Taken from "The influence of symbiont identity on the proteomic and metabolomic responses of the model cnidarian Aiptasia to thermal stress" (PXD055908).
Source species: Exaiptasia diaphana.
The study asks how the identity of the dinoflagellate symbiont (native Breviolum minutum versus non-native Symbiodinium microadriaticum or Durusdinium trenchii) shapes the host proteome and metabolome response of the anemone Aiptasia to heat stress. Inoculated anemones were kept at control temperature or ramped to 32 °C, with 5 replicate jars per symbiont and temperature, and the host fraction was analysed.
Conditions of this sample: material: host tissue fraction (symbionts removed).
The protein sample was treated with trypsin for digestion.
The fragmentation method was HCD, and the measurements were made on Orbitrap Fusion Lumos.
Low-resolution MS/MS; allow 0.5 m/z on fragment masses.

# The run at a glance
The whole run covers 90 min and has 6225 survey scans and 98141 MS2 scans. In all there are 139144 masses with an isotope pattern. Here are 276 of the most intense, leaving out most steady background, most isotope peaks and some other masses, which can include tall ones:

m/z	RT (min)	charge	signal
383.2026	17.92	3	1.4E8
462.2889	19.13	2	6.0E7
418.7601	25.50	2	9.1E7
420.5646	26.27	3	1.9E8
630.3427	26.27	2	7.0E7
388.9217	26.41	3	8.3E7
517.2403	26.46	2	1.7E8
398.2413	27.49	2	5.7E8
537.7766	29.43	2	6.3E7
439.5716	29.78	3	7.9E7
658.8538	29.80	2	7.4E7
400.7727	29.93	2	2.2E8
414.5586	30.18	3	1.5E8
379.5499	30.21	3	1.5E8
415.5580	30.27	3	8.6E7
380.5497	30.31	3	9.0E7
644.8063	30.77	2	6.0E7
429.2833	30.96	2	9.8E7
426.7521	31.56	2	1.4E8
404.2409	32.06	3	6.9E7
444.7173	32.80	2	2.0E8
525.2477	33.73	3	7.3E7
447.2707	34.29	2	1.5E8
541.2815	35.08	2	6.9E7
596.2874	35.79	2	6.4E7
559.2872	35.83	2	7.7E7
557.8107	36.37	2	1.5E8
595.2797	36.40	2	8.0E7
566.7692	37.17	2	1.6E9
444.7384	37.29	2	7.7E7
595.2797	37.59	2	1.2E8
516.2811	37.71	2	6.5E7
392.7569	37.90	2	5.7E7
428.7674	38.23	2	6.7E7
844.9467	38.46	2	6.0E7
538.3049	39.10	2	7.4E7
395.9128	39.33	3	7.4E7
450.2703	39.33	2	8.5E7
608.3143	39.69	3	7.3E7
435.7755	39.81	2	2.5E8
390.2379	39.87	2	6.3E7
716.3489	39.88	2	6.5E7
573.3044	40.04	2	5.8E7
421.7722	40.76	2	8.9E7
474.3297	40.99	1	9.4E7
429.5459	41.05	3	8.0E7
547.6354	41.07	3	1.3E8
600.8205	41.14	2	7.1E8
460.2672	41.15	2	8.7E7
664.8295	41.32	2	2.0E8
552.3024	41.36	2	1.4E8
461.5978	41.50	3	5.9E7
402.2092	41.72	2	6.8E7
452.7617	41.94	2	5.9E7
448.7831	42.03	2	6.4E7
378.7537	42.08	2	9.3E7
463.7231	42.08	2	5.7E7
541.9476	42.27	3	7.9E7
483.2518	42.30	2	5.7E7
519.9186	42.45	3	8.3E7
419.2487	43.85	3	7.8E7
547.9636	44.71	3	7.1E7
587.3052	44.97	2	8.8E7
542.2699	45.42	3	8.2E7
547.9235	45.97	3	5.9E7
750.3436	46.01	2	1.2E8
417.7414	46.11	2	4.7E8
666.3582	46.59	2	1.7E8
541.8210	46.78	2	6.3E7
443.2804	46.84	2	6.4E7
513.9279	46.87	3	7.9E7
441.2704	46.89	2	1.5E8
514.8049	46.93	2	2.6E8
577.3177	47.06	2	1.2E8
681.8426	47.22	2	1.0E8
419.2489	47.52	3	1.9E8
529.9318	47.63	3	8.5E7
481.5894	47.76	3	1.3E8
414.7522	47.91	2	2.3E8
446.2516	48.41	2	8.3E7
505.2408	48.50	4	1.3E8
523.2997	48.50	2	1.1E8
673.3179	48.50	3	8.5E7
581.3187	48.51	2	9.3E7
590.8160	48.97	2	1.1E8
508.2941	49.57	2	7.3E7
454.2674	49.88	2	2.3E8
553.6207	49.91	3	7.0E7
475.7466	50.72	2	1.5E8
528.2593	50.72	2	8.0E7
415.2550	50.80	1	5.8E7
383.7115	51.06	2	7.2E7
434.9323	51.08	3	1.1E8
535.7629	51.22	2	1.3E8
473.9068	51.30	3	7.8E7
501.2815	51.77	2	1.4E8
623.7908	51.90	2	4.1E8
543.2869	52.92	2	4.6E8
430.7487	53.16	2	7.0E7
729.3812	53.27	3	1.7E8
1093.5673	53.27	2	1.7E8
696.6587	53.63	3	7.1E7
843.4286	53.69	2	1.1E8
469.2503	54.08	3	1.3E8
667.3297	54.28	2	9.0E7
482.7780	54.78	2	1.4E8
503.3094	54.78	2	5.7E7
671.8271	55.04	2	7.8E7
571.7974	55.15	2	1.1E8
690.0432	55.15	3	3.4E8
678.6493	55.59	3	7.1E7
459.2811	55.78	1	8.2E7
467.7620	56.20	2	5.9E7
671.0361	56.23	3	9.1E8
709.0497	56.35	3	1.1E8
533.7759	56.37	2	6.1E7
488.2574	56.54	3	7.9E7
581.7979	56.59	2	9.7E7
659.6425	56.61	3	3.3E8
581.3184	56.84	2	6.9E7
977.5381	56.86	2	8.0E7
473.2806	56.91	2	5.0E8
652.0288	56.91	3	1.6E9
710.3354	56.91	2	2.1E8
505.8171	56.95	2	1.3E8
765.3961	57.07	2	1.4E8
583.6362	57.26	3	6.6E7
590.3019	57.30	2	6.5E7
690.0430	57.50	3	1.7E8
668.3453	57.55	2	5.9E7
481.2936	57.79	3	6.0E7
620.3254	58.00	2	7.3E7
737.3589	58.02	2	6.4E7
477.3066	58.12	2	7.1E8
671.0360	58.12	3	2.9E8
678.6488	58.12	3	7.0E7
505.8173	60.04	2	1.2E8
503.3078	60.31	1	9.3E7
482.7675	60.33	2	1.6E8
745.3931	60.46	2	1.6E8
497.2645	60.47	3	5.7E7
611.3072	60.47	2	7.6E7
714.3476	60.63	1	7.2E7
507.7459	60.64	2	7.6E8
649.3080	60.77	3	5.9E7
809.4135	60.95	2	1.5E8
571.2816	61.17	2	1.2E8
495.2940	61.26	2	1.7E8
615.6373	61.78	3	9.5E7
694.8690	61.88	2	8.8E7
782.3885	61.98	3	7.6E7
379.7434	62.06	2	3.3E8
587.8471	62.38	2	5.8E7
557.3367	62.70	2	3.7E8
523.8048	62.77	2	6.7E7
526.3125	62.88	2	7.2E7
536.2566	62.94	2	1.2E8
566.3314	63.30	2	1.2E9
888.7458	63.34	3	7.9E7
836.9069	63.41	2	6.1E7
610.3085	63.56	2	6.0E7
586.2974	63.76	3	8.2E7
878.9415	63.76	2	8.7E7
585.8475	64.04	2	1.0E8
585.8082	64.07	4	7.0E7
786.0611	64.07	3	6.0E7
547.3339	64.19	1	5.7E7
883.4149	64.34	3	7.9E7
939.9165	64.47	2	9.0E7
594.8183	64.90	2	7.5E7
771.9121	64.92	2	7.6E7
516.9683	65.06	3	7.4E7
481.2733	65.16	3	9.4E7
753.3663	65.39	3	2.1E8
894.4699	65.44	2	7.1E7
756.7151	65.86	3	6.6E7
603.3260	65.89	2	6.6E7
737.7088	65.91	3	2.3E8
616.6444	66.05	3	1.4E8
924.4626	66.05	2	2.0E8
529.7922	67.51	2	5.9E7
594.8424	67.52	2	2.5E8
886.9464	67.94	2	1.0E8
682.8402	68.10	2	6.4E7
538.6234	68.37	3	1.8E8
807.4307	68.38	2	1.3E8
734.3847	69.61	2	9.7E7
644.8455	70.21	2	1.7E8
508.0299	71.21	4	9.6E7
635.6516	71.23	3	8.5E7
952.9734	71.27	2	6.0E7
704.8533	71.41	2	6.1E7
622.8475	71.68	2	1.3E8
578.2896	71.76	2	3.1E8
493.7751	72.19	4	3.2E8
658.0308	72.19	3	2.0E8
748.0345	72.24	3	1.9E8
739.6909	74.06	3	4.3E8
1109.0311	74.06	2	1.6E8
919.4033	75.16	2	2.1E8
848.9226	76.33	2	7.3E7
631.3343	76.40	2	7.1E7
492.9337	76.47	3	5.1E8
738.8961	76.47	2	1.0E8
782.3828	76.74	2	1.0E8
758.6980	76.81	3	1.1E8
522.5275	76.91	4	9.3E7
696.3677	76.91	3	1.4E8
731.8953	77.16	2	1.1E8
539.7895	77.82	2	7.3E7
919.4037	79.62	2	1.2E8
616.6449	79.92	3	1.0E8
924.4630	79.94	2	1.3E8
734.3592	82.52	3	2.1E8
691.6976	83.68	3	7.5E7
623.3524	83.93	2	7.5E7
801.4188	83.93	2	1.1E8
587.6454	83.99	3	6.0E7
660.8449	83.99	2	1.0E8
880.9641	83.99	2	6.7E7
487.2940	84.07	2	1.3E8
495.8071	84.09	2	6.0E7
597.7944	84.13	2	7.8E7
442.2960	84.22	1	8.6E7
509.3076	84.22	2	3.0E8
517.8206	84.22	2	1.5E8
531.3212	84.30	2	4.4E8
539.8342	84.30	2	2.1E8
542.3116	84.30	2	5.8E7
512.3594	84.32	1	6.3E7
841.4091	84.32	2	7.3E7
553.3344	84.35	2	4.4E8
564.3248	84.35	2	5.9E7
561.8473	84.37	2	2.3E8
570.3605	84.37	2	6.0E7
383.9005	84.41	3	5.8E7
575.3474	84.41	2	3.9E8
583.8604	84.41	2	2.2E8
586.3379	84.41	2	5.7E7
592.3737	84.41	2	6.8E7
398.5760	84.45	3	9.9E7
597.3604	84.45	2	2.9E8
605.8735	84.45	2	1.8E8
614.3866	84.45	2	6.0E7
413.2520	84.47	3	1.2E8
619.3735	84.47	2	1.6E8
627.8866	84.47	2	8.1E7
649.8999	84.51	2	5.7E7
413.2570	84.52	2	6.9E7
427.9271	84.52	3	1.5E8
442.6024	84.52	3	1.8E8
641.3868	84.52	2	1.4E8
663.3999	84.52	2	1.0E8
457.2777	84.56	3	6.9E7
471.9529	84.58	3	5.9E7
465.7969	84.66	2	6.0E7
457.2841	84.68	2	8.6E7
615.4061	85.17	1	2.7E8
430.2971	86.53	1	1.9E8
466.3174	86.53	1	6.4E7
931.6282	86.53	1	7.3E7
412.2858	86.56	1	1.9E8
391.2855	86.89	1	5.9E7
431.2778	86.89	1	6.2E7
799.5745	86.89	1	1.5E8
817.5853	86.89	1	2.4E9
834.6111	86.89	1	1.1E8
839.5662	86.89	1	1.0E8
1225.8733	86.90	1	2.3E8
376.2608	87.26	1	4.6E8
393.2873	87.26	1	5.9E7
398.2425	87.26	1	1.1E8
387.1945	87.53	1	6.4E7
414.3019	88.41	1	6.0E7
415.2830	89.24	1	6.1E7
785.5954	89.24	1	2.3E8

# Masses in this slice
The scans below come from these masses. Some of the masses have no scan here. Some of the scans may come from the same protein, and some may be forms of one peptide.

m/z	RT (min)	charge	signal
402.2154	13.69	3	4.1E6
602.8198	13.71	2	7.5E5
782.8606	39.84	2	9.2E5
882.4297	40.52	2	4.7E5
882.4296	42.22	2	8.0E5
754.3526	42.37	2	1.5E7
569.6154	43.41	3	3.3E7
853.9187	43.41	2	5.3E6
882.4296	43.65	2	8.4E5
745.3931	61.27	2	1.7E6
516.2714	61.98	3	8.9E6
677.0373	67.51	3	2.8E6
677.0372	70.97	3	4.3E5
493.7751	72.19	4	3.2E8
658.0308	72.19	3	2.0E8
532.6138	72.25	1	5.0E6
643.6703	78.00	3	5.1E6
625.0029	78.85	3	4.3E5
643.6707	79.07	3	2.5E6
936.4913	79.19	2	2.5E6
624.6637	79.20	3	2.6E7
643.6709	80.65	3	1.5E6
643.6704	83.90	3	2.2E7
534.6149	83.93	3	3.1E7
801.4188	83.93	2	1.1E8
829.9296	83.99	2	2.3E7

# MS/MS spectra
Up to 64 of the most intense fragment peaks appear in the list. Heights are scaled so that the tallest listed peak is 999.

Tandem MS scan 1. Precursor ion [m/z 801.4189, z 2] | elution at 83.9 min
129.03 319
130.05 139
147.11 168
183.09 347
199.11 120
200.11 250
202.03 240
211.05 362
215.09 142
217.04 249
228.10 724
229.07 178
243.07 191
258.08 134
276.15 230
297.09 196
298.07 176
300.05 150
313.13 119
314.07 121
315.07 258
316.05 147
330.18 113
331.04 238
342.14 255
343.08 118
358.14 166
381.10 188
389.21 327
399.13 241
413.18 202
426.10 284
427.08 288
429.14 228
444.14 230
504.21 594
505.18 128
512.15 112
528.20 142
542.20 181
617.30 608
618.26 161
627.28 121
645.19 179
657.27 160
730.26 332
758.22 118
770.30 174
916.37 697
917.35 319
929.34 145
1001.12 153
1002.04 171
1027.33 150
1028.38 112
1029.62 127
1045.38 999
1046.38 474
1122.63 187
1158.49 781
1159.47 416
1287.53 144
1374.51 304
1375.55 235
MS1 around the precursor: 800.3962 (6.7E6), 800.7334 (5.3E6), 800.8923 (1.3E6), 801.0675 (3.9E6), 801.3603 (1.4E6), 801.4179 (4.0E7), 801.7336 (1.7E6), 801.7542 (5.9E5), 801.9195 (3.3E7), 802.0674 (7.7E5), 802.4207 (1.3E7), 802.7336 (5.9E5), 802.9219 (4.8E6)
Rank 1: LNSELEDAIIDLEK
Certainty: almost certain, 99%
Source protein: Myosin heavy chain (A0A913XA98)
Fragment matches: [(129.03, "y1-H2O"), (147.11, "y1"), (200.11, "a2"), (211.05, "b2-NH3"), (228.10, "b2"), (258.08, "y2-H2O"), (276.15, "y2"), (297.09, "b3-H2O"), (315.07, "b3"), (389.21, "y3"), (426.10, "b4-H2O"), (427.08, "b4-NH3"), (444.14, "b4"), (504.21, "y4"), (505.18, "y4 isotope"), (617.30, "y5"), (618.26, "y5 isotope"), (730.26, "y6"), (916.37, "y8"), (917.35, "y8 isotope"), (1045.38, "y9"), (1046.38, "y9 isotope"), (1158.49, "y10"), (1159.47, "y10 isotope"), (1287.53, "y11"), (1374.51, "y12"), (1375.55, "y12 isotope")]

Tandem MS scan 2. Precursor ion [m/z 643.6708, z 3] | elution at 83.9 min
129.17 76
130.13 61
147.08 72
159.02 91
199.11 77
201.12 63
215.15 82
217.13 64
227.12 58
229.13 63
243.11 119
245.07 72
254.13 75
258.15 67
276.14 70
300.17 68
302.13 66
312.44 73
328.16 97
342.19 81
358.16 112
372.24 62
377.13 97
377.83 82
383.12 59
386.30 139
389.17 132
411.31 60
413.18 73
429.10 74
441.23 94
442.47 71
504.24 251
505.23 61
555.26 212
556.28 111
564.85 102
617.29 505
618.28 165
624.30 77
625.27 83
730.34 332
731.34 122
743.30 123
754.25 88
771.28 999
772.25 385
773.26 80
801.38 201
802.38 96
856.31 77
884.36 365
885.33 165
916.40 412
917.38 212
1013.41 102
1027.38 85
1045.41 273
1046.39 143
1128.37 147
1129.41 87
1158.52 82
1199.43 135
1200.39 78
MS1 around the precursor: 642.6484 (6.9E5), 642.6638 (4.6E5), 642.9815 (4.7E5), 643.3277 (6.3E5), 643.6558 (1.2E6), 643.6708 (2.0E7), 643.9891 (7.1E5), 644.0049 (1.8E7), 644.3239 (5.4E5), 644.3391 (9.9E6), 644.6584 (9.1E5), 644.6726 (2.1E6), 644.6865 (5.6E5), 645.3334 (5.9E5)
Against scan 1, this peptide measures about 327.17 Da heavier. Shared peaks include scan 1's y2, y3, y4, y5, y6, y8, y9 and y10. Moved by the same mass: that scan's b2 to 555.26 (b4 here), b4 to 771.28 (b6 here).
Rank 1: [+57.0215]-NRLNSELEDAIIDLEK
Certainty: about even, 60%
Source protein: Myosin heavy chain (A0A913XA98), if the peptide is right
Fragment matches: [(147.08, "y1"), (258.15, "y2-H2O"), (276.14, "y2"), (300.17, "a2"), (328.16, "b2"), (386.30, "b6++"), (389.17, "y3"), (413.18, "a3"), (441.23, "b3"), (504.24, "y4"), (505.23, "y4 isotope"), (555.26, "b4"), (564.85, "b9++"), (617.29, "y5"), (618.28, "y5 isotope"), (624.30, "b5-H2O"), (625.27, "b5-NH3"), (730.34, "y6"), (731.34, "y6 isotope"), (743.30, "a6"), (754.25, "b6-NH3"), (771.28, "b6"), (772.25, "b6 isotope"), (801.38, "y7"), (802.38, "y7 isotope"), (884.36, "b7"), (885.33, "b7 isotope"), (916.40, "y8"), (917.38, "y8 isotope"), (1013.41, "b8"), (1045.41, "y9"), (1046.39, "y9 isotope"), (1128.37, "b9"), (1129.41, "b9 isotope"), (1158.52, "y10"), (1199.43, "b10"), (1200.39, "b10 isotope")]

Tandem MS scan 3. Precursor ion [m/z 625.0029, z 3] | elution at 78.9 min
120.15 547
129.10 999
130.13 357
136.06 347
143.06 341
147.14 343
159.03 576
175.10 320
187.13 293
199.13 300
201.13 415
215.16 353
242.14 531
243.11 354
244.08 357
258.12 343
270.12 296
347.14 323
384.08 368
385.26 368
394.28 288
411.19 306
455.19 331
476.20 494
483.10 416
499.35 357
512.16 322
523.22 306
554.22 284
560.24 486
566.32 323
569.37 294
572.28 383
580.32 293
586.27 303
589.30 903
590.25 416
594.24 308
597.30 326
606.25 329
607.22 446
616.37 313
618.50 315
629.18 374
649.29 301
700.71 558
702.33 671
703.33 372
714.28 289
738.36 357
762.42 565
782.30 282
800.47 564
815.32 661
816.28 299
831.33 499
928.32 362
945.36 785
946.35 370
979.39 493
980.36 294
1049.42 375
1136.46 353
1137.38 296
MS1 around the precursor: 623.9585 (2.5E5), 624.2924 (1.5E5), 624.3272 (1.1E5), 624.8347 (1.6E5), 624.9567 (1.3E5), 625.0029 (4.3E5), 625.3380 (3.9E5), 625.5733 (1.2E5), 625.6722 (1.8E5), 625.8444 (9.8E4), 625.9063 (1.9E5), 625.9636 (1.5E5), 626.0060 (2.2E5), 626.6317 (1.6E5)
Rank 1: LKGTNDE[+57.0215]LNELLESLK
Certainty: about even, 60%
Other possibilities: LKGTND[+57.0215]ELNELLESLK [less likely, 10%]
Localization is not certain.
Source protein: Myosin heavy chain (A0A913XA98), if the peptide is right
Fragment matches, taking the likeliest candidate: [(147.14, "y1"), (242.14, "b2"), (347.14, "y3"), (476.20, "y4"), (586.27, "b10++"), (589.30, "y5"), (590.25, "y5 isotope"), (629.18, "b6"), (702.33, "y6"), (703.33, "y6 isotope"), (815.32, "b7"), (831.33, "y7"), (928.32, "b8"), (945.36, "y8"), (946.35, "y8 isotope")]

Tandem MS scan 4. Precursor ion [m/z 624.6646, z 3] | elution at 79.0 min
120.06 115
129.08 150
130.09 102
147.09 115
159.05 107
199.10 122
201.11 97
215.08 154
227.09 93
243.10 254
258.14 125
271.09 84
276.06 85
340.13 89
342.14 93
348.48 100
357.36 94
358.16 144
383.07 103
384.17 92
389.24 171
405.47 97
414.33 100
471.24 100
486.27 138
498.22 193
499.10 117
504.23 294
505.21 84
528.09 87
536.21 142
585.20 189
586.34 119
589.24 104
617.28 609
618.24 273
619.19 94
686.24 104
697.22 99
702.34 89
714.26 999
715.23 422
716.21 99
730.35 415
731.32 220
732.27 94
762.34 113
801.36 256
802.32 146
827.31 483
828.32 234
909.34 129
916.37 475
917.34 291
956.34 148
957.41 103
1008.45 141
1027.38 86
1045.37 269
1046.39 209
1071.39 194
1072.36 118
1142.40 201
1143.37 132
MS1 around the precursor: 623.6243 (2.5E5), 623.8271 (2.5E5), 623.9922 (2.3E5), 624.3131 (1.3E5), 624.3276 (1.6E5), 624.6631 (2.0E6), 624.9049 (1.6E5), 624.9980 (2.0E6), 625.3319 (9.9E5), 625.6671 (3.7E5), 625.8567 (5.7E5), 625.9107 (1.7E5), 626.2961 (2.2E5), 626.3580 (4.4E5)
Relative to scan 1, this peptide measures about 270.15 Da heavier. Recurring here: that scan's y1, y2, y3, y4, y5, y6, y8 and y9. Shifted by that mass: scan 1's b2 to 498.22 (b4 here), b3 to 585.20 (b5 here), b4 to 714.26 (b6 here).
Rank 1: NRLNSELEDAIIDLEK
Certainty: almost certain, 99%
Source protein: Myosin heavy chain (A0A913XA98)
Fragment matches: [(147.09, "y1"), (243.10, "a2"), (271.09, "b2"), (276.06, "y2"), (389.24, "y3"), (414.33, "b7++"), (498.22, "b4"), (504.23, "y4"), (505.21, "y4 isotope"), (536.21, "b9++"), (585.20, "b5"), (617.28, "y5"), (618.24, "y5 isotope"), (686.24, "a6"), (697.22, "b6-NH3"), (714.26, "b6"), (715.23, "b6 isotope"), (730.35, "y6"), (731.32, "y6 isotope"), (801.36, "y7"), (802.32, "y7 isotope"), (827.31, "b7"), (828.32, "b7 isotope"), (916.37, "y8"), (917.34, "y8 isotope"), (956.34, "b8"), (957.41, "b8 isotope"), (1045.37, "y9"), (1046.39, "y9 isotope"), (1071.39, "b9"), (1072.36, "b9 isotope"), (1142.40, "b10"), (1143.37, "b10 isotope")]

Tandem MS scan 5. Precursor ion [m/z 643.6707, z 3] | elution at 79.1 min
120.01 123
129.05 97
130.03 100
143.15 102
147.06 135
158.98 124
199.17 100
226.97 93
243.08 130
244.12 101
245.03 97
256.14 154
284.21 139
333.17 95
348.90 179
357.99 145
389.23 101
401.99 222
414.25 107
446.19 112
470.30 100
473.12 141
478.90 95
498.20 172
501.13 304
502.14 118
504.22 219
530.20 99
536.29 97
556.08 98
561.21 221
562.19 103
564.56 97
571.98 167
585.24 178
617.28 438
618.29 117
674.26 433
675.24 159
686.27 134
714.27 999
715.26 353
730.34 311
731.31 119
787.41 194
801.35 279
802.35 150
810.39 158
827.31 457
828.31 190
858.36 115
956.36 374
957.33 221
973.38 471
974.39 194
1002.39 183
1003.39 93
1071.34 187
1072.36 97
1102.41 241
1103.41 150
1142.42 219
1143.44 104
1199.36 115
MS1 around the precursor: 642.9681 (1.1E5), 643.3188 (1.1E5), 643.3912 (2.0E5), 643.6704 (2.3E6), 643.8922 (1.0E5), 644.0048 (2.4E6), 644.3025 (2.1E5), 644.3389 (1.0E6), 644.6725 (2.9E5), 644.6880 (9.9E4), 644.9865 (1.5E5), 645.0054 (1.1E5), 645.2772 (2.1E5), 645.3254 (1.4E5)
Rank 1: unknown

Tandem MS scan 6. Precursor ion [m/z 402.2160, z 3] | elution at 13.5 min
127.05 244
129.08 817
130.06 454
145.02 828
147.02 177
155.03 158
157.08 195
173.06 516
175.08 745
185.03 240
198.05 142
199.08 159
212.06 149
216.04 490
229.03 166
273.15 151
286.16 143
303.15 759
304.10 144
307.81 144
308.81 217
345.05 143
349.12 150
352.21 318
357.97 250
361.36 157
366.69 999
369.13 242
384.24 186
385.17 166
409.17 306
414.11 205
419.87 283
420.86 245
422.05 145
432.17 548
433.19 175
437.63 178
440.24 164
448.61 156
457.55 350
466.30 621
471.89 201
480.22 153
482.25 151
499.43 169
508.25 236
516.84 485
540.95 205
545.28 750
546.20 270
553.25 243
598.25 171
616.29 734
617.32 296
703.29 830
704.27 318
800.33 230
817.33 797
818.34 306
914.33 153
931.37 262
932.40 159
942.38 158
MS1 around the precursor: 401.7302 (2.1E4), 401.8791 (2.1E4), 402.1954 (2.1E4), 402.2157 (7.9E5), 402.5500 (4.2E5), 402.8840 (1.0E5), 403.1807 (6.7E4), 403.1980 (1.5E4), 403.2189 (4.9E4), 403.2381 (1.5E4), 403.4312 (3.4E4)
Rank 1: ATTNNSALEKR
Certainty: almost certain, 99%
Source protein: Myosin heavy chain (A0A913XA98)
Fragment matches: [(145.02, "a2"), (155.03, "b2-H2O"), (157.08, "y1-H2O"), (173.06, "b2"), (175.08, "y1"), (273.15, "y4++ or y7+++"), (286.16, "y2-NH3 or b6-H2O++"), (303.15, "y2"), (308.81, "y5++"), (345.05, "y9+++"), (352.21, "y6++"), (409.17, "y7++"), (432.17, "y3"), (433.19, "y3 isotope"), (466.30, "y8++"), (516.84, "y9++"), (545.28, "y4"), (546.20, "y4 isotope"), (616.29, "y5"), (617.32, "y5 isotope"), (703.29, "y6"), (704.27, "y6 isotope"), (800.33, "y7-NH3"), (817.33, "y7"), (818.34, "y7 isotope"), (931.37, "y8"), (932.40, "y8 isotope")]

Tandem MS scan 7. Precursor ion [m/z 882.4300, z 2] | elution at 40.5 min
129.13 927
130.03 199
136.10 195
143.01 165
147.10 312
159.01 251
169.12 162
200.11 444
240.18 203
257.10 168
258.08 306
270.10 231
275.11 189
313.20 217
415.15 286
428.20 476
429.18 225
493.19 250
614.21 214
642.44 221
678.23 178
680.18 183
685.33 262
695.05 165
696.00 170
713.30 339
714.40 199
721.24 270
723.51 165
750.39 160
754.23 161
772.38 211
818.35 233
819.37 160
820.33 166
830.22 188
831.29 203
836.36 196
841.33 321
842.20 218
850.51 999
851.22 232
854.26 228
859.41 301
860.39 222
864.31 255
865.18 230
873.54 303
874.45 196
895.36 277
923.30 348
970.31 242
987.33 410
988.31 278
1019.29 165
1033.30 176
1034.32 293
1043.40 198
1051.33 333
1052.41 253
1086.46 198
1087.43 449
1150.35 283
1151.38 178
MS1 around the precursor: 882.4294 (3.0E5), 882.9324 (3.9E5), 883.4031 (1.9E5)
Rank 1: AKLDE[+57.0215]VQSDLDM[+15.9949]AQK
Certainty: more likely than not, 70%
Source protein: Myosin heavy chain (A0A913XA98), if the peptide is right
Fragment matches: [(147.10, "y1"), (200.11, "b2"), (257.10, "y2-H2O"), (258.08, "y2-NH3"), (275.11, "y2"), (313.20, "b3"), (428.20, "b4"), (493.19, "y4"), (614.21, "b5"), (685.33, "a6"), (713.30, "b6"), (714.40, "b6 isotope"), (721.24, "y6"), (836.36, "y7"), (841.33, "b7"), (842.20, "b7 isotope"), (873.54, "precursor-H2O++"), (923.30, "y8"), (1034.32, "y9-NH3"), (1043.40, "b9"), (1051.33, "y9"), (1052.41, "y9 isotope"), (1150.35, "y10"), (1151.38, "y10 isotope")]

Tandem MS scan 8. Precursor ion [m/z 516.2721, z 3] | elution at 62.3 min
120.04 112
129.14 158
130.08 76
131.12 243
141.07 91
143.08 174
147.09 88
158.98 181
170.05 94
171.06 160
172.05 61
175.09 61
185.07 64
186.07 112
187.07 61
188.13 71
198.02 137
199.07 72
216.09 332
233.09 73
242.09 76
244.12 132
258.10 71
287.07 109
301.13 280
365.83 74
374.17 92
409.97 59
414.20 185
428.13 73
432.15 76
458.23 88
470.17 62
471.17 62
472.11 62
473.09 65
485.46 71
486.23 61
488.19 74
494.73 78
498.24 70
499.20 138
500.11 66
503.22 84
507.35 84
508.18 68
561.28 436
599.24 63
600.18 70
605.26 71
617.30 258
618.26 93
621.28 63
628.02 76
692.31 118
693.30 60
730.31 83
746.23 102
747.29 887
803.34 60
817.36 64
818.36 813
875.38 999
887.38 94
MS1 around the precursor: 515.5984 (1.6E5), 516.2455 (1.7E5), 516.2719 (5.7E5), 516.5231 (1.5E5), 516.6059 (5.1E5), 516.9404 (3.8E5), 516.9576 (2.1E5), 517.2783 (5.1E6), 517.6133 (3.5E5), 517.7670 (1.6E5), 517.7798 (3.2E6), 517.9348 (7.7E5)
Rank 1: [+57.0215]-LSETEEALNAALTK
Certainty: more likely than not, 80%
Other possibilities: LSE[+57.0215]TEEALNAALTK [less likely, 5%]
Localization is not certain.
Source protein: Myosin heavy chain (A0A913XA98)
Fragment matches, taking the likeliest candidate: [(129.14, "y1-H2O"), (143.08, "a1"), (147.09, "y1"), (171.06, "b1"), (258.10, "b2"), (365.83, "y7++"), (414.20, "y4-H2O"), (432.15, "y4"), (470.17, "b4-H2O"), (488.19, "b4"), (503.22, "y5"), (617.30, "y6 or b5"), (730.31, "y7"), (746.23, "b6"), (817.36, "b7")]

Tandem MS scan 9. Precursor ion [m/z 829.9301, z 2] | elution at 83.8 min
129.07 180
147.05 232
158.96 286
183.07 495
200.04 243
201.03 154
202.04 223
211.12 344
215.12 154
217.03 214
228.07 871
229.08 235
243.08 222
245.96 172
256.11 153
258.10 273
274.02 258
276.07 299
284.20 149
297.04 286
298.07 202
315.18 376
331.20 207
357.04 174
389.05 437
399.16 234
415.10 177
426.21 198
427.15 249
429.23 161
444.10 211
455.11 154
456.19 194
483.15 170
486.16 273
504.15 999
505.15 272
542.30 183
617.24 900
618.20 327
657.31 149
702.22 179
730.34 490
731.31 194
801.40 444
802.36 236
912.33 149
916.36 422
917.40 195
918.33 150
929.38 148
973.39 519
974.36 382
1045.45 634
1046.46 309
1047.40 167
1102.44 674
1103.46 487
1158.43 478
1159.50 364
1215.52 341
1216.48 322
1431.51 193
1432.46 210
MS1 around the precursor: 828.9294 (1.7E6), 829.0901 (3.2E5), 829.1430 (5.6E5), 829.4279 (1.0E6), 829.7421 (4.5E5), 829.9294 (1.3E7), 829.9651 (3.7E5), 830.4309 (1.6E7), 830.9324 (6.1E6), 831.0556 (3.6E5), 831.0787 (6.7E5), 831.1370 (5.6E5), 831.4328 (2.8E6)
Rank 1: LNSELE[+57.0215]DAIIDLEK
Certainty: less likely, 35%
Other possibilities: LNSELED[+57.0215]AIIDLEK [less likely, 35%]
Localization is not certain.
Source protein: Myosin heavy chain (A0A913XA98), if the peptide is right
Fragment matches, taking the likeliest candidate: [(129.07, "y1-H2O"), (147.05, "y1"), (200.04, "a2"), (228.07, "b2"), (258.10, "y2-H2O"), (276.07, "y2"), (297.04, "b3-H2O"), (315.18, "b3"), (389.05, "y3"), (426.21, "b4-H2O"), (427.15, "b4-NH3"), (444.10, "b4"), (486.16, "y4-H2O"), (504.15, "y4"), (505.15, "y4 isotope"), (617.24, "y5"), (618.20, "y5 isotope"), (730.34, "y6"), (731.31, "y6 isotope"), (801.40, "y7"), (802.36, "y7 isotope"), (912.33, "b8-NH3"), (916.36, "y8"), (917.40, "y8 isotope"), (929.38, "b8"), (1102.44, "y9"), (1103.46, "y9 isotope"), (1215.52, "y10"), (1216.48, "y10 isotope"), (1431.51, "y12"), (1432.46, "y12 isotope")]

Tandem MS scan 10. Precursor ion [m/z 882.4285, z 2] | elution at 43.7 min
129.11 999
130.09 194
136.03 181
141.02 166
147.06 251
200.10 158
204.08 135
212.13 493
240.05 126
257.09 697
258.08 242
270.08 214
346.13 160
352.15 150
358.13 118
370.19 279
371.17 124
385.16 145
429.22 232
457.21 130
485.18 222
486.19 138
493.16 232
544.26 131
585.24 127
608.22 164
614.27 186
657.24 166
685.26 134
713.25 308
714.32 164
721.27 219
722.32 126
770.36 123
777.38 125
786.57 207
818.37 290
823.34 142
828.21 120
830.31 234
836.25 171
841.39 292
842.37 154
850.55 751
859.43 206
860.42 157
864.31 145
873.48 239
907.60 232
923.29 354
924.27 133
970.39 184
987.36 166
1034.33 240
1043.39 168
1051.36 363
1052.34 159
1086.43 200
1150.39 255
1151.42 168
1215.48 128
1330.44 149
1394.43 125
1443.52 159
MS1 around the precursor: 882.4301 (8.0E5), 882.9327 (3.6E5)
Rank 1: [+57.0215]-AKLDEVQSDLDM[+15.9949]AQK
Certainty: more likely than not, 70%
Source protein: Myosin heavy chain (A0A913XA98), if the peptide is right
Fragment matches: [(129.11, "b1 or y1-H2O"), (147.06, "y1"), (240.05, "b2-NH3"), (257.09, "b2"), (346.13, "y3"), (352.15, "b3-H2O"), (370.19, "b3"), (457.21, "a4"), (485.18, "b4"), (493.16, "y4"), (608.22, "y5"), (614.27, "b5"), (685.26, "a6"), (713.25, "b6"), (714.32, "b6 isotope"), (721.27, "y6"), (722.32, "y6 isotope"), (818.37, "y14++ or y7-H2O"), (823.34, "b7-H2O"), (836.25, "y7"), (841.39, "b7"), (842.37, "b7 isotope"), (873.48, "precursor-H2O++"), (923.29, "y8"), (924.27, "y8 isotope"), (1034.33, "y9-NH3"), (1043.39, "b9"), (1051.36, "y9"), (1052.34, "y9 isotope"), (1150.39, "y10"), (1151.42, "y10 isotope"), (1394.43, "y12")]

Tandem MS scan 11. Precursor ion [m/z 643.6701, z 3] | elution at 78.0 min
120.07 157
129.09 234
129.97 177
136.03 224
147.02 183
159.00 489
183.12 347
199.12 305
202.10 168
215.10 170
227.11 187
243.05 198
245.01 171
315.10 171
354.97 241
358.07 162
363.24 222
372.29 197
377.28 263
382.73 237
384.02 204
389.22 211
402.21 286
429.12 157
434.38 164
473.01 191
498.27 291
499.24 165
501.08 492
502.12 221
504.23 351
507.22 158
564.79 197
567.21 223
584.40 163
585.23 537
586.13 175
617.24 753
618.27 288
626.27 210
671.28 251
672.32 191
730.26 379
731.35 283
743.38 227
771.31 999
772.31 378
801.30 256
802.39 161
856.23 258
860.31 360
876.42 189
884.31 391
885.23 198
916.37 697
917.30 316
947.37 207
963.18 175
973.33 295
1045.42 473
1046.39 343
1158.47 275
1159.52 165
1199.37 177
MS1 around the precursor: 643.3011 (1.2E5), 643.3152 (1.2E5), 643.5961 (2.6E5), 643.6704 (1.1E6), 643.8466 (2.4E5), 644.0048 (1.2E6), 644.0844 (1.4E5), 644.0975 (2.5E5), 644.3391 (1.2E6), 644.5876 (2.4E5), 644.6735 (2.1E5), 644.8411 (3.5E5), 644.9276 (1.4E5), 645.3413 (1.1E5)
Compared with scan 4, the neutral mass is about 57.02 Da heavier. Shared peaks include that scan's y1, y3, y4, y5, y6, y7, y8 and y9. Moved by the same mass, divided by the ion's charge: that scan's b6 to 771.31, b7 to 884.31, b9++ to 564.79, b10 to 1199.37.
Rank 1: NRLNSE[+57.0215]LEDAIIDLEK
Certainty: more likely than not, 75%
Source protein: Myosin heavy chain (A0A913XA98), if the peptide is right
Fragment matches: [(136.03, "b2++"), (147.02, "y1"), (243.05, "a2"), (384.02, "b3"), (389.22, "y3"), (498.27, "b4 or b8-H2O++"), (504.23, "y4"), (507.22, "b8++"), (564.79, "b9++"), (567.21, "b5-H2O"), (585.23, "b5"), (586.13, "b5 isotope"), (617.24, "y5"), (618.27, "y5 isotope"), (730.26, "y6"), (771.31, "b6"), (772.31, "b6 isotope"), (801.30, "y7"), (802.39, "y7 isotope"), (884.31, "b7"), (885.23, "b7 isotope"), (916.37, "y8"), (917.30, "y8 isotope"), (1045.42, "y9"), (1046.39, "y9 isotope"), (1158.47, "y10"), (1159.52, "y10 isotope"), (1199.37, "b10")]

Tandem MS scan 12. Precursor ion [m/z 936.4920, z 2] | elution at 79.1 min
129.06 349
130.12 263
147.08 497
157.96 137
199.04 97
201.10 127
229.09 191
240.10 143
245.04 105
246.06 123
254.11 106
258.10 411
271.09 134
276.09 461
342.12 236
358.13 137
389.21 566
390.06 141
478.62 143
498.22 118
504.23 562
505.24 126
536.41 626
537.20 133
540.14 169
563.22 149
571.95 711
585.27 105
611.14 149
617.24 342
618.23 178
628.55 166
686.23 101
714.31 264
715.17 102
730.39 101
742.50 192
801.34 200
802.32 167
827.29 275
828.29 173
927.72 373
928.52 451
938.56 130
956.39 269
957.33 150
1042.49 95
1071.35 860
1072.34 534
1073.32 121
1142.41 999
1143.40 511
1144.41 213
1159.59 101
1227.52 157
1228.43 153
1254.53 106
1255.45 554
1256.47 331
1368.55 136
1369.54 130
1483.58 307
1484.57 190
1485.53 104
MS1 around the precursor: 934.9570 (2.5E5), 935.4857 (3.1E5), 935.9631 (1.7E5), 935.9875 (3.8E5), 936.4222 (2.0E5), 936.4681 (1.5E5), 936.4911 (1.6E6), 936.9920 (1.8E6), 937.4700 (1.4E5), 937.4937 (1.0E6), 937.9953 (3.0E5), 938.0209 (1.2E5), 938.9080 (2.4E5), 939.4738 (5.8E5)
Same neutral mass as scan 4, in a different charge state and at about the same time. The peaks in common include that scan's b10, y1, y2, y3, y4, y5, y6 and y7.
Rank 1: NRLNSELEDAIIDLEK
Certainty: almost certain, 99%
Source protein: Myosin heavy chain (A0A913XA98)
Fragment matches: [(129.06, "y1-H2O"), (147.08, "y1"), (254.11, "b2-NH3"), (271.09, "b2"), (276.09, "y2"), (389.21, "y3"), (390.06, "y3 isotope"), (478.62, "b8++"), (498.22, "b4"), (504.23, "y4"), (505.24, "y4 isotope"), (536.41, "b9++"), (571.95, "b10++"), (585.27, "b5"), (617.24, "y5"), (618.23, "y5 isotope"), (686.23, "a6"), (714.31, "b6"), (715.17, "b6 isotope"), (730.39, "y6"), (742.50, "b13++"), (801.34, "y7"), (827.29, "b7"), (828.29, "b7 isotope"), (927.72, "precursor-H2O++"), (956.39, "b8"), (957.33, "b8 isotope"), (1071.35, "b9"), (1072.34, "b9 isotope"), (1142.41, "b10"), (1143.40, "b10 isotope"), (1227.52, "a11"), (1255.45, "b11"), (1256.47, "b11 isotope"), (1368.55, "b12"), (1369.54, "b12 isotope"), (1483.58, "b13"), (1484.57, "b13 isotope")]

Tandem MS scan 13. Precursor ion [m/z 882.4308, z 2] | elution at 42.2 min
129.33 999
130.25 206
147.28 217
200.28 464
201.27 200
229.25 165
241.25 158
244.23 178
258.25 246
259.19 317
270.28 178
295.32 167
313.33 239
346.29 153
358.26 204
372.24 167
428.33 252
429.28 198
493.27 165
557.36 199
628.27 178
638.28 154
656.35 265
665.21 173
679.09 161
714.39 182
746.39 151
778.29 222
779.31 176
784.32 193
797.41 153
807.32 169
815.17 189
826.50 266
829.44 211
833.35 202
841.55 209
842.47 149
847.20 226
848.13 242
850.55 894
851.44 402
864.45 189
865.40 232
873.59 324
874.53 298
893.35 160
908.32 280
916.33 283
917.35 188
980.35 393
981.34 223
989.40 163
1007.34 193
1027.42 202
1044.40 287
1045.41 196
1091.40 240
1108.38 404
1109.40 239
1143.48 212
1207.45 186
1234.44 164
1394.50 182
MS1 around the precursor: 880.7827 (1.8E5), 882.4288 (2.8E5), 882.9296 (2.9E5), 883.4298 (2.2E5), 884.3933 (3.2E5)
Rank 1: AKLDEVQSDLD[+57.0215]M[+15.9949]AQK
Certainty: more likely than not, 75%
Source protein: Myosin heavy chain (A0A913XA98), if the peptide is right
Fragment matches: [(129.33, "y1-H2O or y2-H2O++"), (147.28, "y1"), (200.28, "b2"), (258.25, "y2-NH3"), (295.32, "b3-H2O"), (313.33, "b3"), (346.29, "y3"), (428.33, "b4"), (493.27, "y4"), (557.36, "b5"), (638.28, "b6-H2O"), (656.35, "b6"), (665.21, "y5"), (778.29, "y6"), (784.32, "b7"), (847.20, "y14++"), (873.59, "precursor-H2O++"), (893.35, "y7"), (980.35, "y8"), (981.34, "y8 isotope"), (1091.40, "y9-NH3"), (1108.38, "y9"), (1109.40, "y9 isotope"), (1207.45, "y10")]

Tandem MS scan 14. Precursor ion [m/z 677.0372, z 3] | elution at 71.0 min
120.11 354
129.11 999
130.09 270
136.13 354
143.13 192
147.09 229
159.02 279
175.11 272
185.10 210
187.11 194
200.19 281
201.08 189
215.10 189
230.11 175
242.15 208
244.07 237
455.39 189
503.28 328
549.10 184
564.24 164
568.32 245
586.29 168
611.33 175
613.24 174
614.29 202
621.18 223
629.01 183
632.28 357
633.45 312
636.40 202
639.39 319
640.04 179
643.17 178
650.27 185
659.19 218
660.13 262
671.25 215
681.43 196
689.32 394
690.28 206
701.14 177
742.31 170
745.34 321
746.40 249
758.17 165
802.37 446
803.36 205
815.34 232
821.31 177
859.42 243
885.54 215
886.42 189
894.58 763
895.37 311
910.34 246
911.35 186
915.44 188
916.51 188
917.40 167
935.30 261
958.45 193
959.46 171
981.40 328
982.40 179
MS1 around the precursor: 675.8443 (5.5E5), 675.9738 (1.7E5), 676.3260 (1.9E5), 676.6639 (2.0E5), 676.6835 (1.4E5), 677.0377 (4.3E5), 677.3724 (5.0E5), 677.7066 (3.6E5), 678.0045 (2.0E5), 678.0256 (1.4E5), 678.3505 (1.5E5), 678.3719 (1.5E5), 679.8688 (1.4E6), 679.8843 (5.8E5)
Rank 1: LKGTNDELNELLE[+57.0215]SLKR
Certainty: about even, 60%
Other possibilities: LKGTNDELNE[+57.0215]LLESLKR [less likely, 10%]
Localization is not certain.
Source protein: Myosin heavy chain (A0A913XA98), if the peptide is right
Fragment matches, taking the likeliest candidate: [(175.11, "y1"), (242.15, "b2"), (503.28, "y4"), (611.33, "b6-H2O"), (614.29, "b11++"), (636.40, "y10++"), (639.39, "y16+++"), (689.32, "y5"), (690.28, "y5 isotope"), (701.14, "y11++"), (758.17, "b7 or y12++"), (802.37, "y6"), (803.36, "y6 isotope"), (815.34, "y13++"), (894.58, "y15++"), (915.44, "y7"), (958.45, "y16++")]

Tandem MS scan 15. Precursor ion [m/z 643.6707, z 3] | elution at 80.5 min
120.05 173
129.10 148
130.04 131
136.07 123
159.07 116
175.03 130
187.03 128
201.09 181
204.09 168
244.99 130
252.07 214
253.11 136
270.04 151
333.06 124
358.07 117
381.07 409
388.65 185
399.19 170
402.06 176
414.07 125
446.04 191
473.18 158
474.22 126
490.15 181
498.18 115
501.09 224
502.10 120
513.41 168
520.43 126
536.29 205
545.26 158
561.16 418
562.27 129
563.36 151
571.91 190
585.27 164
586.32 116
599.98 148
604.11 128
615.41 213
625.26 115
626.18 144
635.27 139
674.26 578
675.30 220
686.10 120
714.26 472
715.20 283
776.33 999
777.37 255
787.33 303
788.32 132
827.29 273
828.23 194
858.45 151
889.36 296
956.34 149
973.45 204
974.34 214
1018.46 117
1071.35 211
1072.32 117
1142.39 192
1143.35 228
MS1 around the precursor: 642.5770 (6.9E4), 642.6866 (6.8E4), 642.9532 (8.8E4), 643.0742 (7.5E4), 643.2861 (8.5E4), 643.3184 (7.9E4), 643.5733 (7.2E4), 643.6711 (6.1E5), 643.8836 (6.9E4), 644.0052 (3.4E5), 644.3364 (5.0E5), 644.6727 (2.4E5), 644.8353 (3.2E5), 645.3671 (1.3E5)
Against scan 4, the neutral mass is about 57.02 Da heavier. Shared peaks include scan 4's b5, b6, b7, b7++, b8, b9, b9++ and b10. Shifted by that mass: that scan's y2 to 333.06, y3 to 446.04, y4 to 561.16, y5 to 674.26, y6 to 787.33.
Rank 1: NRLNSELEDAIIDLE[+57.0215]K
Certainty: more likely than not, 70%
Source protein: Myosin heavy chain (A0A913XA98), if the peptide is right
Fragment matches: [(136.07, "b2++"), (333.06, "y2"), (414.07, "b7++"), (446.04, "y3"), (498.18, "b4"), (536.29, "b9++"), (561.16, "y4"), (562.27, "y4 isotope"), (571.91, "b10++"), (585.27, "b5"), (674.26, "y5"), (675.30, "y5 isotope"), (714.26, "b6"), (715.20, "b6 isotope"), (787.33, "y6"), (788.32, "y6 isotope"), (827.29, "b7"), (858.45, "y7"), (956.34, "b8"), (973.45, "y8"), (1071.35, "b9"), (1072.32, "b9 isotope"), (1142.39, "b10")]

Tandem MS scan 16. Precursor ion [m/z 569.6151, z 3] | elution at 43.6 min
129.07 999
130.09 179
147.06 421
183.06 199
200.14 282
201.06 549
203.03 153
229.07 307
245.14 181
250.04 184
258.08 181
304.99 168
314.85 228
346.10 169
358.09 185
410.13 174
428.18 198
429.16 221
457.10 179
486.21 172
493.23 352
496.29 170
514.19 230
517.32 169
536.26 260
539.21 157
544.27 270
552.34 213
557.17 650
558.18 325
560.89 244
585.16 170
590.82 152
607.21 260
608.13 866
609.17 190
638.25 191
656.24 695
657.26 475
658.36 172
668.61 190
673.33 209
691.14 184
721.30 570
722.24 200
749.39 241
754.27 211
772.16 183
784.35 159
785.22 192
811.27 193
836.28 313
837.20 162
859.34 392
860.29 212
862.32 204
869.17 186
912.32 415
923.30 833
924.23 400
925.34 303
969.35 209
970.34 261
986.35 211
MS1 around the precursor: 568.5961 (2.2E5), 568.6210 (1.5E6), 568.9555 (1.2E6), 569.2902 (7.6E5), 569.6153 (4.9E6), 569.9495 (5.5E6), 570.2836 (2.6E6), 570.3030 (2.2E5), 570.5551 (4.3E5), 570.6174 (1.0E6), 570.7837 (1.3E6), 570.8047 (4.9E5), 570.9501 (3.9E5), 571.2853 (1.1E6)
Rank 1: AKLDEVQSDLDM[+15.9949]AQK
Certainty: almost certain, 99%
Source protein: Myosin heavy chain (A0A913XA98)
Fragment matches: [(129.07, "y1-H2O"), (147.06, "y1"), (183.06, "b2-NH3"), (200.14, "b2"), (258.08, "y2-NH3"), (346.10, "y3"), (428.18, "b4"), (493.23, "y4"), (539.21, "b5-H2O"), (557.17, "b5"), (608.13, "y5"), (609.17, "y5 isotope"), (638.25, "b6-H2O"), (656.24, "b6"), (721.30, "y6"), (722.24, "y6 isotope"), (754.27, "y13++"), (784.35, "b7"), (836.28, "y7"), (837.20, "y7 isotope"), (923.30, "y8"), (924.23, "y8 isotope"), (986.35, "b9")]

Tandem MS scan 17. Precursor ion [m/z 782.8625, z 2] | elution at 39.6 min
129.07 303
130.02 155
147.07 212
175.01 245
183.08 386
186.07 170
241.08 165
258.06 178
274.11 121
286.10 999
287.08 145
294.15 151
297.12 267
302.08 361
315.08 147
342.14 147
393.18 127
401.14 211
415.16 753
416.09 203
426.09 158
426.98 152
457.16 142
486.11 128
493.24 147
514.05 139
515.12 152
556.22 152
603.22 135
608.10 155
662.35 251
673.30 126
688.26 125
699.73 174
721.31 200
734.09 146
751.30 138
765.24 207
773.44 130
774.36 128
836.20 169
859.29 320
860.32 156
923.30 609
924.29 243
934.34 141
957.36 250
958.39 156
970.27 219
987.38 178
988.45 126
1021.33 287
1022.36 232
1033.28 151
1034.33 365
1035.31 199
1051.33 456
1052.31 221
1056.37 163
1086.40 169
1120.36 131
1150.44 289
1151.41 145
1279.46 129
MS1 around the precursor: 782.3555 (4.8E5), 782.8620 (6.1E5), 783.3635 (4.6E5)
Rank 1: [+57.0215]-LDEVQSDLDM[+15.9949]AQK
Certainty: about even, 45%
Other possibilities: LD[+57.0215]EVQSDLDM[+15.9949]AQK [less likely, 25%]
Localization is not certain.
Source protein: Myosin heavy chain (A0A913XA98), if the peptide is right
Fragment matches, taking the likeliest candidate: [(129.07, "y1-H2O"), (147.07, "y1"), (258.06, "a2 or y2-NH3"), (286.10, "b2"), (415.16, "b3"), (416.09, "b3 isotope"), (486.11, "a4"), (493.24, "y4"), (514.05, "b4"), (608.10, "y5"), (721.31, "y6"), (836.20, "y7"), (923.30, "y8"), (924.29, "y8 isotope"), (957.36, "b8"), (958.39, "b8 isotope"), (1034.33, "y9-NH3"), (1035.31, "y9-NH3 isotope"), (1051.33, "y9"), (1052.31, "y9 isotope"), (1150.44, "y10"), (1151.41, "y10 isotope"), (1279.46, "y11")]

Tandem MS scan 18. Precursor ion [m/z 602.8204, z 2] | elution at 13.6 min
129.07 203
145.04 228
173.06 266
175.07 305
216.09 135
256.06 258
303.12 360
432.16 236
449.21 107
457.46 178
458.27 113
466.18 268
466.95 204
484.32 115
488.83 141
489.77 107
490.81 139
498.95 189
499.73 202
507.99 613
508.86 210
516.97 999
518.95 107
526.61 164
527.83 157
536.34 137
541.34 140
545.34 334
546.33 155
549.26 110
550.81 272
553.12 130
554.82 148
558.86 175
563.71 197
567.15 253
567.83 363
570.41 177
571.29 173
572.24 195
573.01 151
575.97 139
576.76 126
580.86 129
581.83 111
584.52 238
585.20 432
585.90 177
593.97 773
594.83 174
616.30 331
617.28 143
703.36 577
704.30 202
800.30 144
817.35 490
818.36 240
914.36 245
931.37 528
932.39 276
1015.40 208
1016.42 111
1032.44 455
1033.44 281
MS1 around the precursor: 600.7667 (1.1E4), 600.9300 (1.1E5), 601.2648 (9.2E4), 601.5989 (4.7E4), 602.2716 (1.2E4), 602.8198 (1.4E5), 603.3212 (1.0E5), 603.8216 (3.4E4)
Same neutral mass as scan 6, at another charge and at about the same time. The peaks in common include scan 6's y3, y4, y5, y6, y7, y8, y8++ and y9++.
Rank 1: ATTNNSALEKR
Certainty: almost certain, 99%
Source protein: Myosin heavy chain (A0A913XA98)
Fragment matches: [(145.04, "a2"), (173.06, "b2"), (175.07, "y1"), (256.06, "b3-H2O"), (303.12, "y2"), (432.16, "y3"), (466.18, "y8++"), (516.97, "y9++"), (545.34, "y4"), (546.33, "y4 isotope"), (572.24, "b6-NH3"), (593.97, "precursor-H2O++"), (616.30, "y5"), (617.28, "y5 isotope"), (703.36, "y6"), (704.30, "y6 isotope"), (800.30, "y7-NH3"), (817.35, "y7"), (818.36, "y7 isotope"), (914.36, "y8-NH3"), (931.37, "y8"), (932.39, "y8 isotope"), (1015.40, "y9-NH3"), (1016.42, "y9-NH3 isotope"), (1032.44, "y9"), (1033.44, "y9 isotope")]

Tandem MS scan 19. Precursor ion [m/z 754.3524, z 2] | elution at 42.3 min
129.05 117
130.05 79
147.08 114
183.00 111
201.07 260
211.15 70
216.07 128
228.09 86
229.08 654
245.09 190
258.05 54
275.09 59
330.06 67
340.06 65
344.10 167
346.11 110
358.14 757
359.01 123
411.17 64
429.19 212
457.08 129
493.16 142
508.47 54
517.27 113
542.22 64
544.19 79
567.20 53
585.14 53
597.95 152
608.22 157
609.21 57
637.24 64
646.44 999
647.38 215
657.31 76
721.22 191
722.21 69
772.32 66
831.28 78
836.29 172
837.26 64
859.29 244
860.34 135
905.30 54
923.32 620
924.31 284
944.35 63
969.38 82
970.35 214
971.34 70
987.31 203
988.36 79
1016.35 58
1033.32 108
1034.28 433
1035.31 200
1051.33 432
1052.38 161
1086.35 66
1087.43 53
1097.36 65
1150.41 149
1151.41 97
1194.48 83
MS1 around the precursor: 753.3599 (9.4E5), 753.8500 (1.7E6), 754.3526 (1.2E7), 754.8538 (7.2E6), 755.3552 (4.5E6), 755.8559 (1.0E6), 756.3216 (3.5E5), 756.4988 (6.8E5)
Against scan 16, the neutral mass is about 199.13 Da lighter. Shared peaks include that scan's y1, y3, y4, y5, y6, y7 and y8. Moved by the same mass: scan 16's b4 to 229.08 (b2 here), b5 to 358.14 (b3 here), b6 to 457.08 (b4 here), b7 to 585.14 (b5 here).
Rank 1: LDEVQSDLDM[+15.9949]AQK
Certainty: almost certain, 99%
Source protein: Myosin heavy chain (A0A913XA98)
Fragment matches: [(129.05, "y1-H2O"), (147.08, "y1"), (201.07, "a2"), (211.15, "b2-H2O"), (229.08, "b2"), (258.05, "y2-NH3"), (275.09, "y2"), (330.06, "a3"), (340.06, "b3-H2O"), (346.11, "y3"), (358.14, "b3"), (359.01, "b3 isotope"), (429.19, "a4"), (457.08, "b4"), (493.16, "y4"), (517.27, "y9-H2O++"), (567.20, "b5-H2O"), (585.14, "b5"), (608.22, "y5"), (609.21, "y5 isotope"), (721.22, "y6"), (722.21, "y6 isotope"), (836.29, "y7"), (837.26, "y7 isotope"), (905.30, "y8-H2O"), (923.32, "y8"), (924.31, "y8 isotope"), (1033.32, "y9-H2O"), (1051.33, "y9"), (1052.38, "y9 isotope"), (1150.41, "y10"), (1151.41, "y10 isotope")]

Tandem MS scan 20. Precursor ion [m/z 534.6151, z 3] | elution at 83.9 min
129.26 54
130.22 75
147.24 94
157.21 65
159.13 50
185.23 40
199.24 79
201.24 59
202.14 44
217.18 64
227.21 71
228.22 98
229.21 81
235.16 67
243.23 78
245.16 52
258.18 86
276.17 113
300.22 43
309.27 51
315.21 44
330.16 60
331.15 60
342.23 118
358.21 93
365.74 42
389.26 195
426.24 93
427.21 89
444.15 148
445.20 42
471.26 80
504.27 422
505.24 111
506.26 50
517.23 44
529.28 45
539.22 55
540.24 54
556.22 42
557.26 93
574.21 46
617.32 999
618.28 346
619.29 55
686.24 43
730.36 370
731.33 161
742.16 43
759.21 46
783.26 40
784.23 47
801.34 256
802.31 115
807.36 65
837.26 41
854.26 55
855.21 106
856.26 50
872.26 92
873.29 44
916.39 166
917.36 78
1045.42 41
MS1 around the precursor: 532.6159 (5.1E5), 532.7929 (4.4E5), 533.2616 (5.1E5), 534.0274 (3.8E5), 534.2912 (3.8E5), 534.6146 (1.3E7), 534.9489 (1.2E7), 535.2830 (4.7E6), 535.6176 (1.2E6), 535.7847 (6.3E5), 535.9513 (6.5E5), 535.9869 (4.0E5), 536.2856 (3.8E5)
Same neutral mass as scan 1, in a different charge state and at about the same time. Shared peaks include scan 1's y1, y2, y3, y4, y5, y6, y8 and y9.
Rank 1: LNSELEDAIIDLEK
Certainty: almost certain, 99%
Source protein: Myosin heavy chain (A0A913XA98)
Fragment matches: [(147.24, "y1"), (228.22, "b2"), (258.18, "y2-H2O"), (276.17, "y2"), (309.27, "y5++"), (315.21, "b3"), (365.74, "y6++"), (389.26, "y3"), (426.24, "b4-H2O"), (444.15, "b4"), (445.20, "b4 isotope"), (504.27, "y4"), (505.24, "y4 isotope"), (539.22, "b5-H2O"), (557.26, "b5"), (617.32, "y5"), (618.28, "y5 isotope"), (686.24, "b6"), (730.36, "y6"), (731.33, "y6 isotope"), (801.34, "b7"), (802.31, "b7 isotope"), (872.26, "b8"), (873.29, "b8 isotope"), (916.39, "y8"), (917.36, "y8 isotope"), (1045.42, "y9")]

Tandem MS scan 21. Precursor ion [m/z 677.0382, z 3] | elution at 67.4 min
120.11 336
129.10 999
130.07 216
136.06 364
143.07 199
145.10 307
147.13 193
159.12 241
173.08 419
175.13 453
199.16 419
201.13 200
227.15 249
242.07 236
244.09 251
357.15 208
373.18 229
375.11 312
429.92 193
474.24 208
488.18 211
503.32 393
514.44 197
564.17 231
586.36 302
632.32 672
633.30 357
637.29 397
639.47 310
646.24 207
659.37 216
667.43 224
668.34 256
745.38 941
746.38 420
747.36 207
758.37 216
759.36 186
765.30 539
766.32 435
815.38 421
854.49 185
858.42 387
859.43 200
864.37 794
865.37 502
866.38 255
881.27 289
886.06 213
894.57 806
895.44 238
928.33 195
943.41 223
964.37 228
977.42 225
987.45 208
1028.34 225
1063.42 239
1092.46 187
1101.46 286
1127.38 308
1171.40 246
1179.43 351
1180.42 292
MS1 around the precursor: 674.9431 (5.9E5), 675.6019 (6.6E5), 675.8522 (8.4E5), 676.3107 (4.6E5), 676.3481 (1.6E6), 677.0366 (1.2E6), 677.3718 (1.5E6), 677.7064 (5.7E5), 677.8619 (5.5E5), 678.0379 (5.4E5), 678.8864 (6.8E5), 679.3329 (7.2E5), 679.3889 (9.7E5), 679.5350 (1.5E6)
Rank 1: LKGTND[+57.0215]ELNELLESLKR
Certainty: about even, 40%
Other possibilities: LKGTNDE[+57.0215]LNELLESLKR [less likely, 30%]
Localization is not certain.
Source protein: Myosin heavy chain (A0A913XA98), if the peptide is right
Fragment matches, taking the likeliest candidate: [(175.13, "y1"), (242.07, "b2"), (373.18, "y6++"), (429.92, "y7++"), (503.32, "y4"), (586.36, "b10++"), (632.32, "y5"), (633.30, "y5 isotope"), (639.47, "y16+++"), (668.34, "b6-H2O"), (745.38, "y6"), (746.38, "y6 isotope"), (758.37, "y12++"), (815.38, "b7 or y13++"), (858.42, "y7"), (859.43, "y7 isotope"), (864.37, "b15++"), (894.57, "y15++"), (928.33, "b8 or b16++"), (987.45, "y8"), (1101.46, "y9"), (1171.40, "b10")]

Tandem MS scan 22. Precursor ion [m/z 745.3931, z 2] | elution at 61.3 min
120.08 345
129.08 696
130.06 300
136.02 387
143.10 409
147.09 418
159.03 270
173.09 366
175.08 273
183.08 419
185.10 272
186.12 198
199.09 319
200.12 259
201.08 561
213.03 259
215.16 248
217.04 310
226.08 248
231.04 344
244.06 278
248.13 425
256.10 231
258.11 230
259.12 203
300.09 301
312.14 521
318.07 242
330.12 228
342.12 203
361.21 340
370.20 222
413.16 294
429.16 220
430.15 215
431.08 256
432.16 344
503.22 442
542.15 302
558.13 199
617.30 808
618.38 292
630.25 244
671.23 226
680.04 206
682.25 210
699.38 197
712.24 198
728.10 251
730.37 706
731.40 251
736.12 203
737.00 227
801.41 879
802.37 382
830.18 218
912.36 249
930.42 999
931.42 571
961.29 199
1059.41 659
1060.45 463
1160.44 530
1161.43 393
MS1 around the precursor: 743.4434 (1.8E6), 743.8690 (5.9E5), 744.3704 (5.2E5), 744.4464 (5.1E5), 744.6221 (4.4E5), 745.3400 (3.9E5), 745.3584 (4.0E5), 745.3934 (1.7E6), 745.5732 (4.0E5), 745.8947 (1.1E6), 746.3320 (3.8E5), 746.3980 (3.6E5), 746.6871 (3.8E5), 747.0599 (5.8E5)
Rank 1: LSETEEALNAALTK
Certainty: almost certain, 99%
Source protein: Myosin heavy chain (A0A913XA98)
Fragment matches: [(129.08, "y1-H2O"), (147.09, "y1"), (173.09, "a2"), (183.08, "b2-H2O"), (201.08, "b2"), (248.13, "y2"), (312.14, "b3-H2O"), (330.12, "b3"), (361.21, "y3"), (413.16, "b4-H2O"), (431.08, "b4"), (432.16, "y4"), (503.22, "y5"), (542.15, "b5-H2O"), (617.30, "y6"), (618.38, "y6 isotope"), (671.23, "b6-H2O"), (730.37, "y7"), (731.40, "y7 isotope"), (801.41, "y8"), (802.37, "y8 isotope"), (930.42, "y9"), (931.42, "y9 isotope"), (1059.41, "y10"), (1060.45, "y10 isotope"), (1160.44, "y11"), (1161.43, "y11 isotope")]

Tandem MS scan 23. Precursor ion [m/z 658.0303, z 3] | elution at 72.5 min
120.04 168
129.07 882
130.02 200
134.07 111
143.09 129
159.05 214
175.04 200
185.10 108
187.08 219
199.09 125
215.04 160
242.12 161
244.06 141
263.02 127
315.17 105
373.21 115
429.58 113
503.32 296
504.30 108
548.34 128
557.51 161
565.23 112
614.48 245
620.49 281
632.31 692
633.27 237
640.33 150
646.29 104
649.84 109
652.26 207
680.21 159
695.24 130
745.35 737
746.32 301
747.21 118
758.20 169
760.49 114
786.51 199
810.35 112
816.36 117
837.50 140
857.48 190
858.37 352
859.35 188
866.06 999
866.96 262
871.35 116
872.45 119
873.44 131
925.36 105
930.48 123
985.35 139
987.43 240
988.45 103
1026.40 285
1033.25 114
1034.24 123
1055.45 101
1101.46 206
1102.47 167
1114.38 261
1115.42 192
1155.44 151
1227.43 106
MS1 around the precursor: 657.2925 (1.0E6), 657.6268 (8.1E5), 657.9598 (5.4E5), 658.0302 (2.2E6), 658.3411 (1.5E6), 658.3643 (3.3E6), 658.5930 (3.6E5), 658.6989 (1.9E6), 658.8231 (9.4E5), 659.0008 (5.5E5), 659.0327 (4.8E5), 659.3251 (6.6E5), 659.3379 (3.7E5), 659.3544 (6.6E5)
Rank 1: LKGTNDELNELLESLKR
Certainty: almost certain, 99%
Source protein: Myosin heavy chain (A0A913XA98)
Fragment matches: [(175.04, "y1"), (242.12, "b2"), (315.17, "b6++"), (373.21, "y6++"), (503.32, "y4"), (504.30, "y4 isotope"), (620.49, "y16+++"), (632.31, "y5"), (633.27, "y5 isotope"), (745.35, "y6"), (746.32, "y6 isotope"), (758.20, "b7"), (837.50, "y14++"), (858.37, "y7"), (859.35, "y7 isotope"), (866.06, "y15++"), (871.35, "b8"), (985.35, "b9"), (987.43, "y8"), (988.45, "y8 isotope"), (1101.46, "y9"), (1102.47, "y9 isotope"), (1114.38, "b10"), (1115.42, "b10 isotope"), (1227.43, "b11")]

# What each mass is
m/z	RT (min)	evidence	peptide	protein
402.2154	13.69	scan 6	ATTNNSALEKR	Myosin heavy chain (A0A913XA98)
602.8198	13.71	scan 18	ATTNNSALEKR	Myosin heavy chain (A0A913XA98)
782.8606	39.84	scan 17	[+57.0215]-LDEVQSDLDM[+15.9949]AQK (only a guess)	Myosin heavy chain (A0A913XA98), if the peptide is right
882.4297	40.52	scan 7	AKLDE[+57.0215]VQSDLDM[+15.9949]AQK (uncertain)	Myosin heavy chain (A0A913XA98), if the peptide is right
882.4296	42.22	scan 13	AKLDEVQSDLD[+57.0215]M[+15.9949]AQK (uncertain)	Myosin heavy chain (A0A913XA98), if the peptide is right
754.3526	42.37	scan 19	LDEVQSDLDM[+15.9949]AQK	Myosin heavy chain (A0A913XA98)
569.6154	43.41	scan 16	AKLDEVQSDLDM[+15.9949]AQK	Myosin heavy chain (A0A913XA98)
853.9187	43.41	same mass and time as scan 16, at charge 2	AKLDEVQSDLDM[+15.9949]AQK	Myosin heavy chain (A0A913XA98)
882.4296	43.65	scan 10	[+57.0215]-AKLDEVQSDLDM[+15.9949]AQK (uncertain)	Myosin heavy chain (A0A913XA98), if the peptide is right
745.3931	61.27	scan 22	LSETEEALNAALTK	Myosin heavy chain (A0A913XA98)
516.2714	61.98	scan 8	[+57.0215]-LSETEEALNAALTK (site uncertain)	Myosin heavy chain (A0A913XA98)
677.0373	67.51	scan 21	LKGTND[+57.0215]ELNELLESLKR (only a guess)	Myosin heavy chain (A0A913XA98), if the peptide is right
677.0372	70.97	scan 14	LKGTNDELNELLE[+57.0215]SLKR (uncertain)	Myosin heavy chain (A0A913XA98), if the peptide is right
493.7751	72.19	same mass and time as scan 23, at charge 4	LKGTNDELNELLESLKR	Myosin heavy chain (A0A913XA98)
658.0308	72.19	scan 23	LKGTNDELNELLESLKR	Myosin heavy chain (A0A913XA98)
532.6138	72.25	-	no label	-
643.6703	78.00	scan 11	NRLNSE[+57.0215]LEDAIIDLEK (uncertain)	Myosin heavy chain (A0A913XA98), if the peptide is right
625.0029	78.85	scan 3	LKGTNDE[+57.0215]LNELLESLK (uncertain)	Myosin heavy chain (A0A913XA98), if the peptide is right
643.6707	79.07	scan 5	no label	-
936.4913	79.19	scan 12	NRLNSELEDAIIDLEK	Myosin heavy chain (A0A913XA98)
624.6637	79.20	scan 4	NRLNSELEDAIIDLEK	Myosin heavy chain (A0A913XA98)
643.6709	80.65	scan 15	NRLNSELEDAIIDLE[+57.0215]K (uncertain)	Myosin heavy chain (A0A913XA98), if the peptide is right
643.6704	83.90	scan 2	[+57.0215]-NRLNSELEDAIIDLEK (uncertain)	Myosin heavy chain (A0A913XA98), if the peptide is right
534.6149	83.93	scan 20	LNSELEDAIIDLEK	Myosin heavy chain (A0A913XA98)
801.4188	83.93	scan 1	LNSELEDAIIDLEK	Myosin heavy chain (A0A913XA98)
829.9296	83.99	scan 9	LNSELE[+57.0215]DAIIDLEK (only a guess)	Myosin heavy chain (A0A913XA98), if the peptide is right

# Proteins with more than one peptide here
- Scans 1, 4, 6, 8, 12, 16, 18, 19, 20, 22 and 23: 7 peptides of Myosin heavy chain (A0A913XA98). These scans cover residues 1383-1396, 1405-1431, 1444-1458 and 1470-1486 of its 1944 residues. Scans 2, 3, 7, 9, 10, 11, 13, 14, 15, 17 and 21 may belong here too.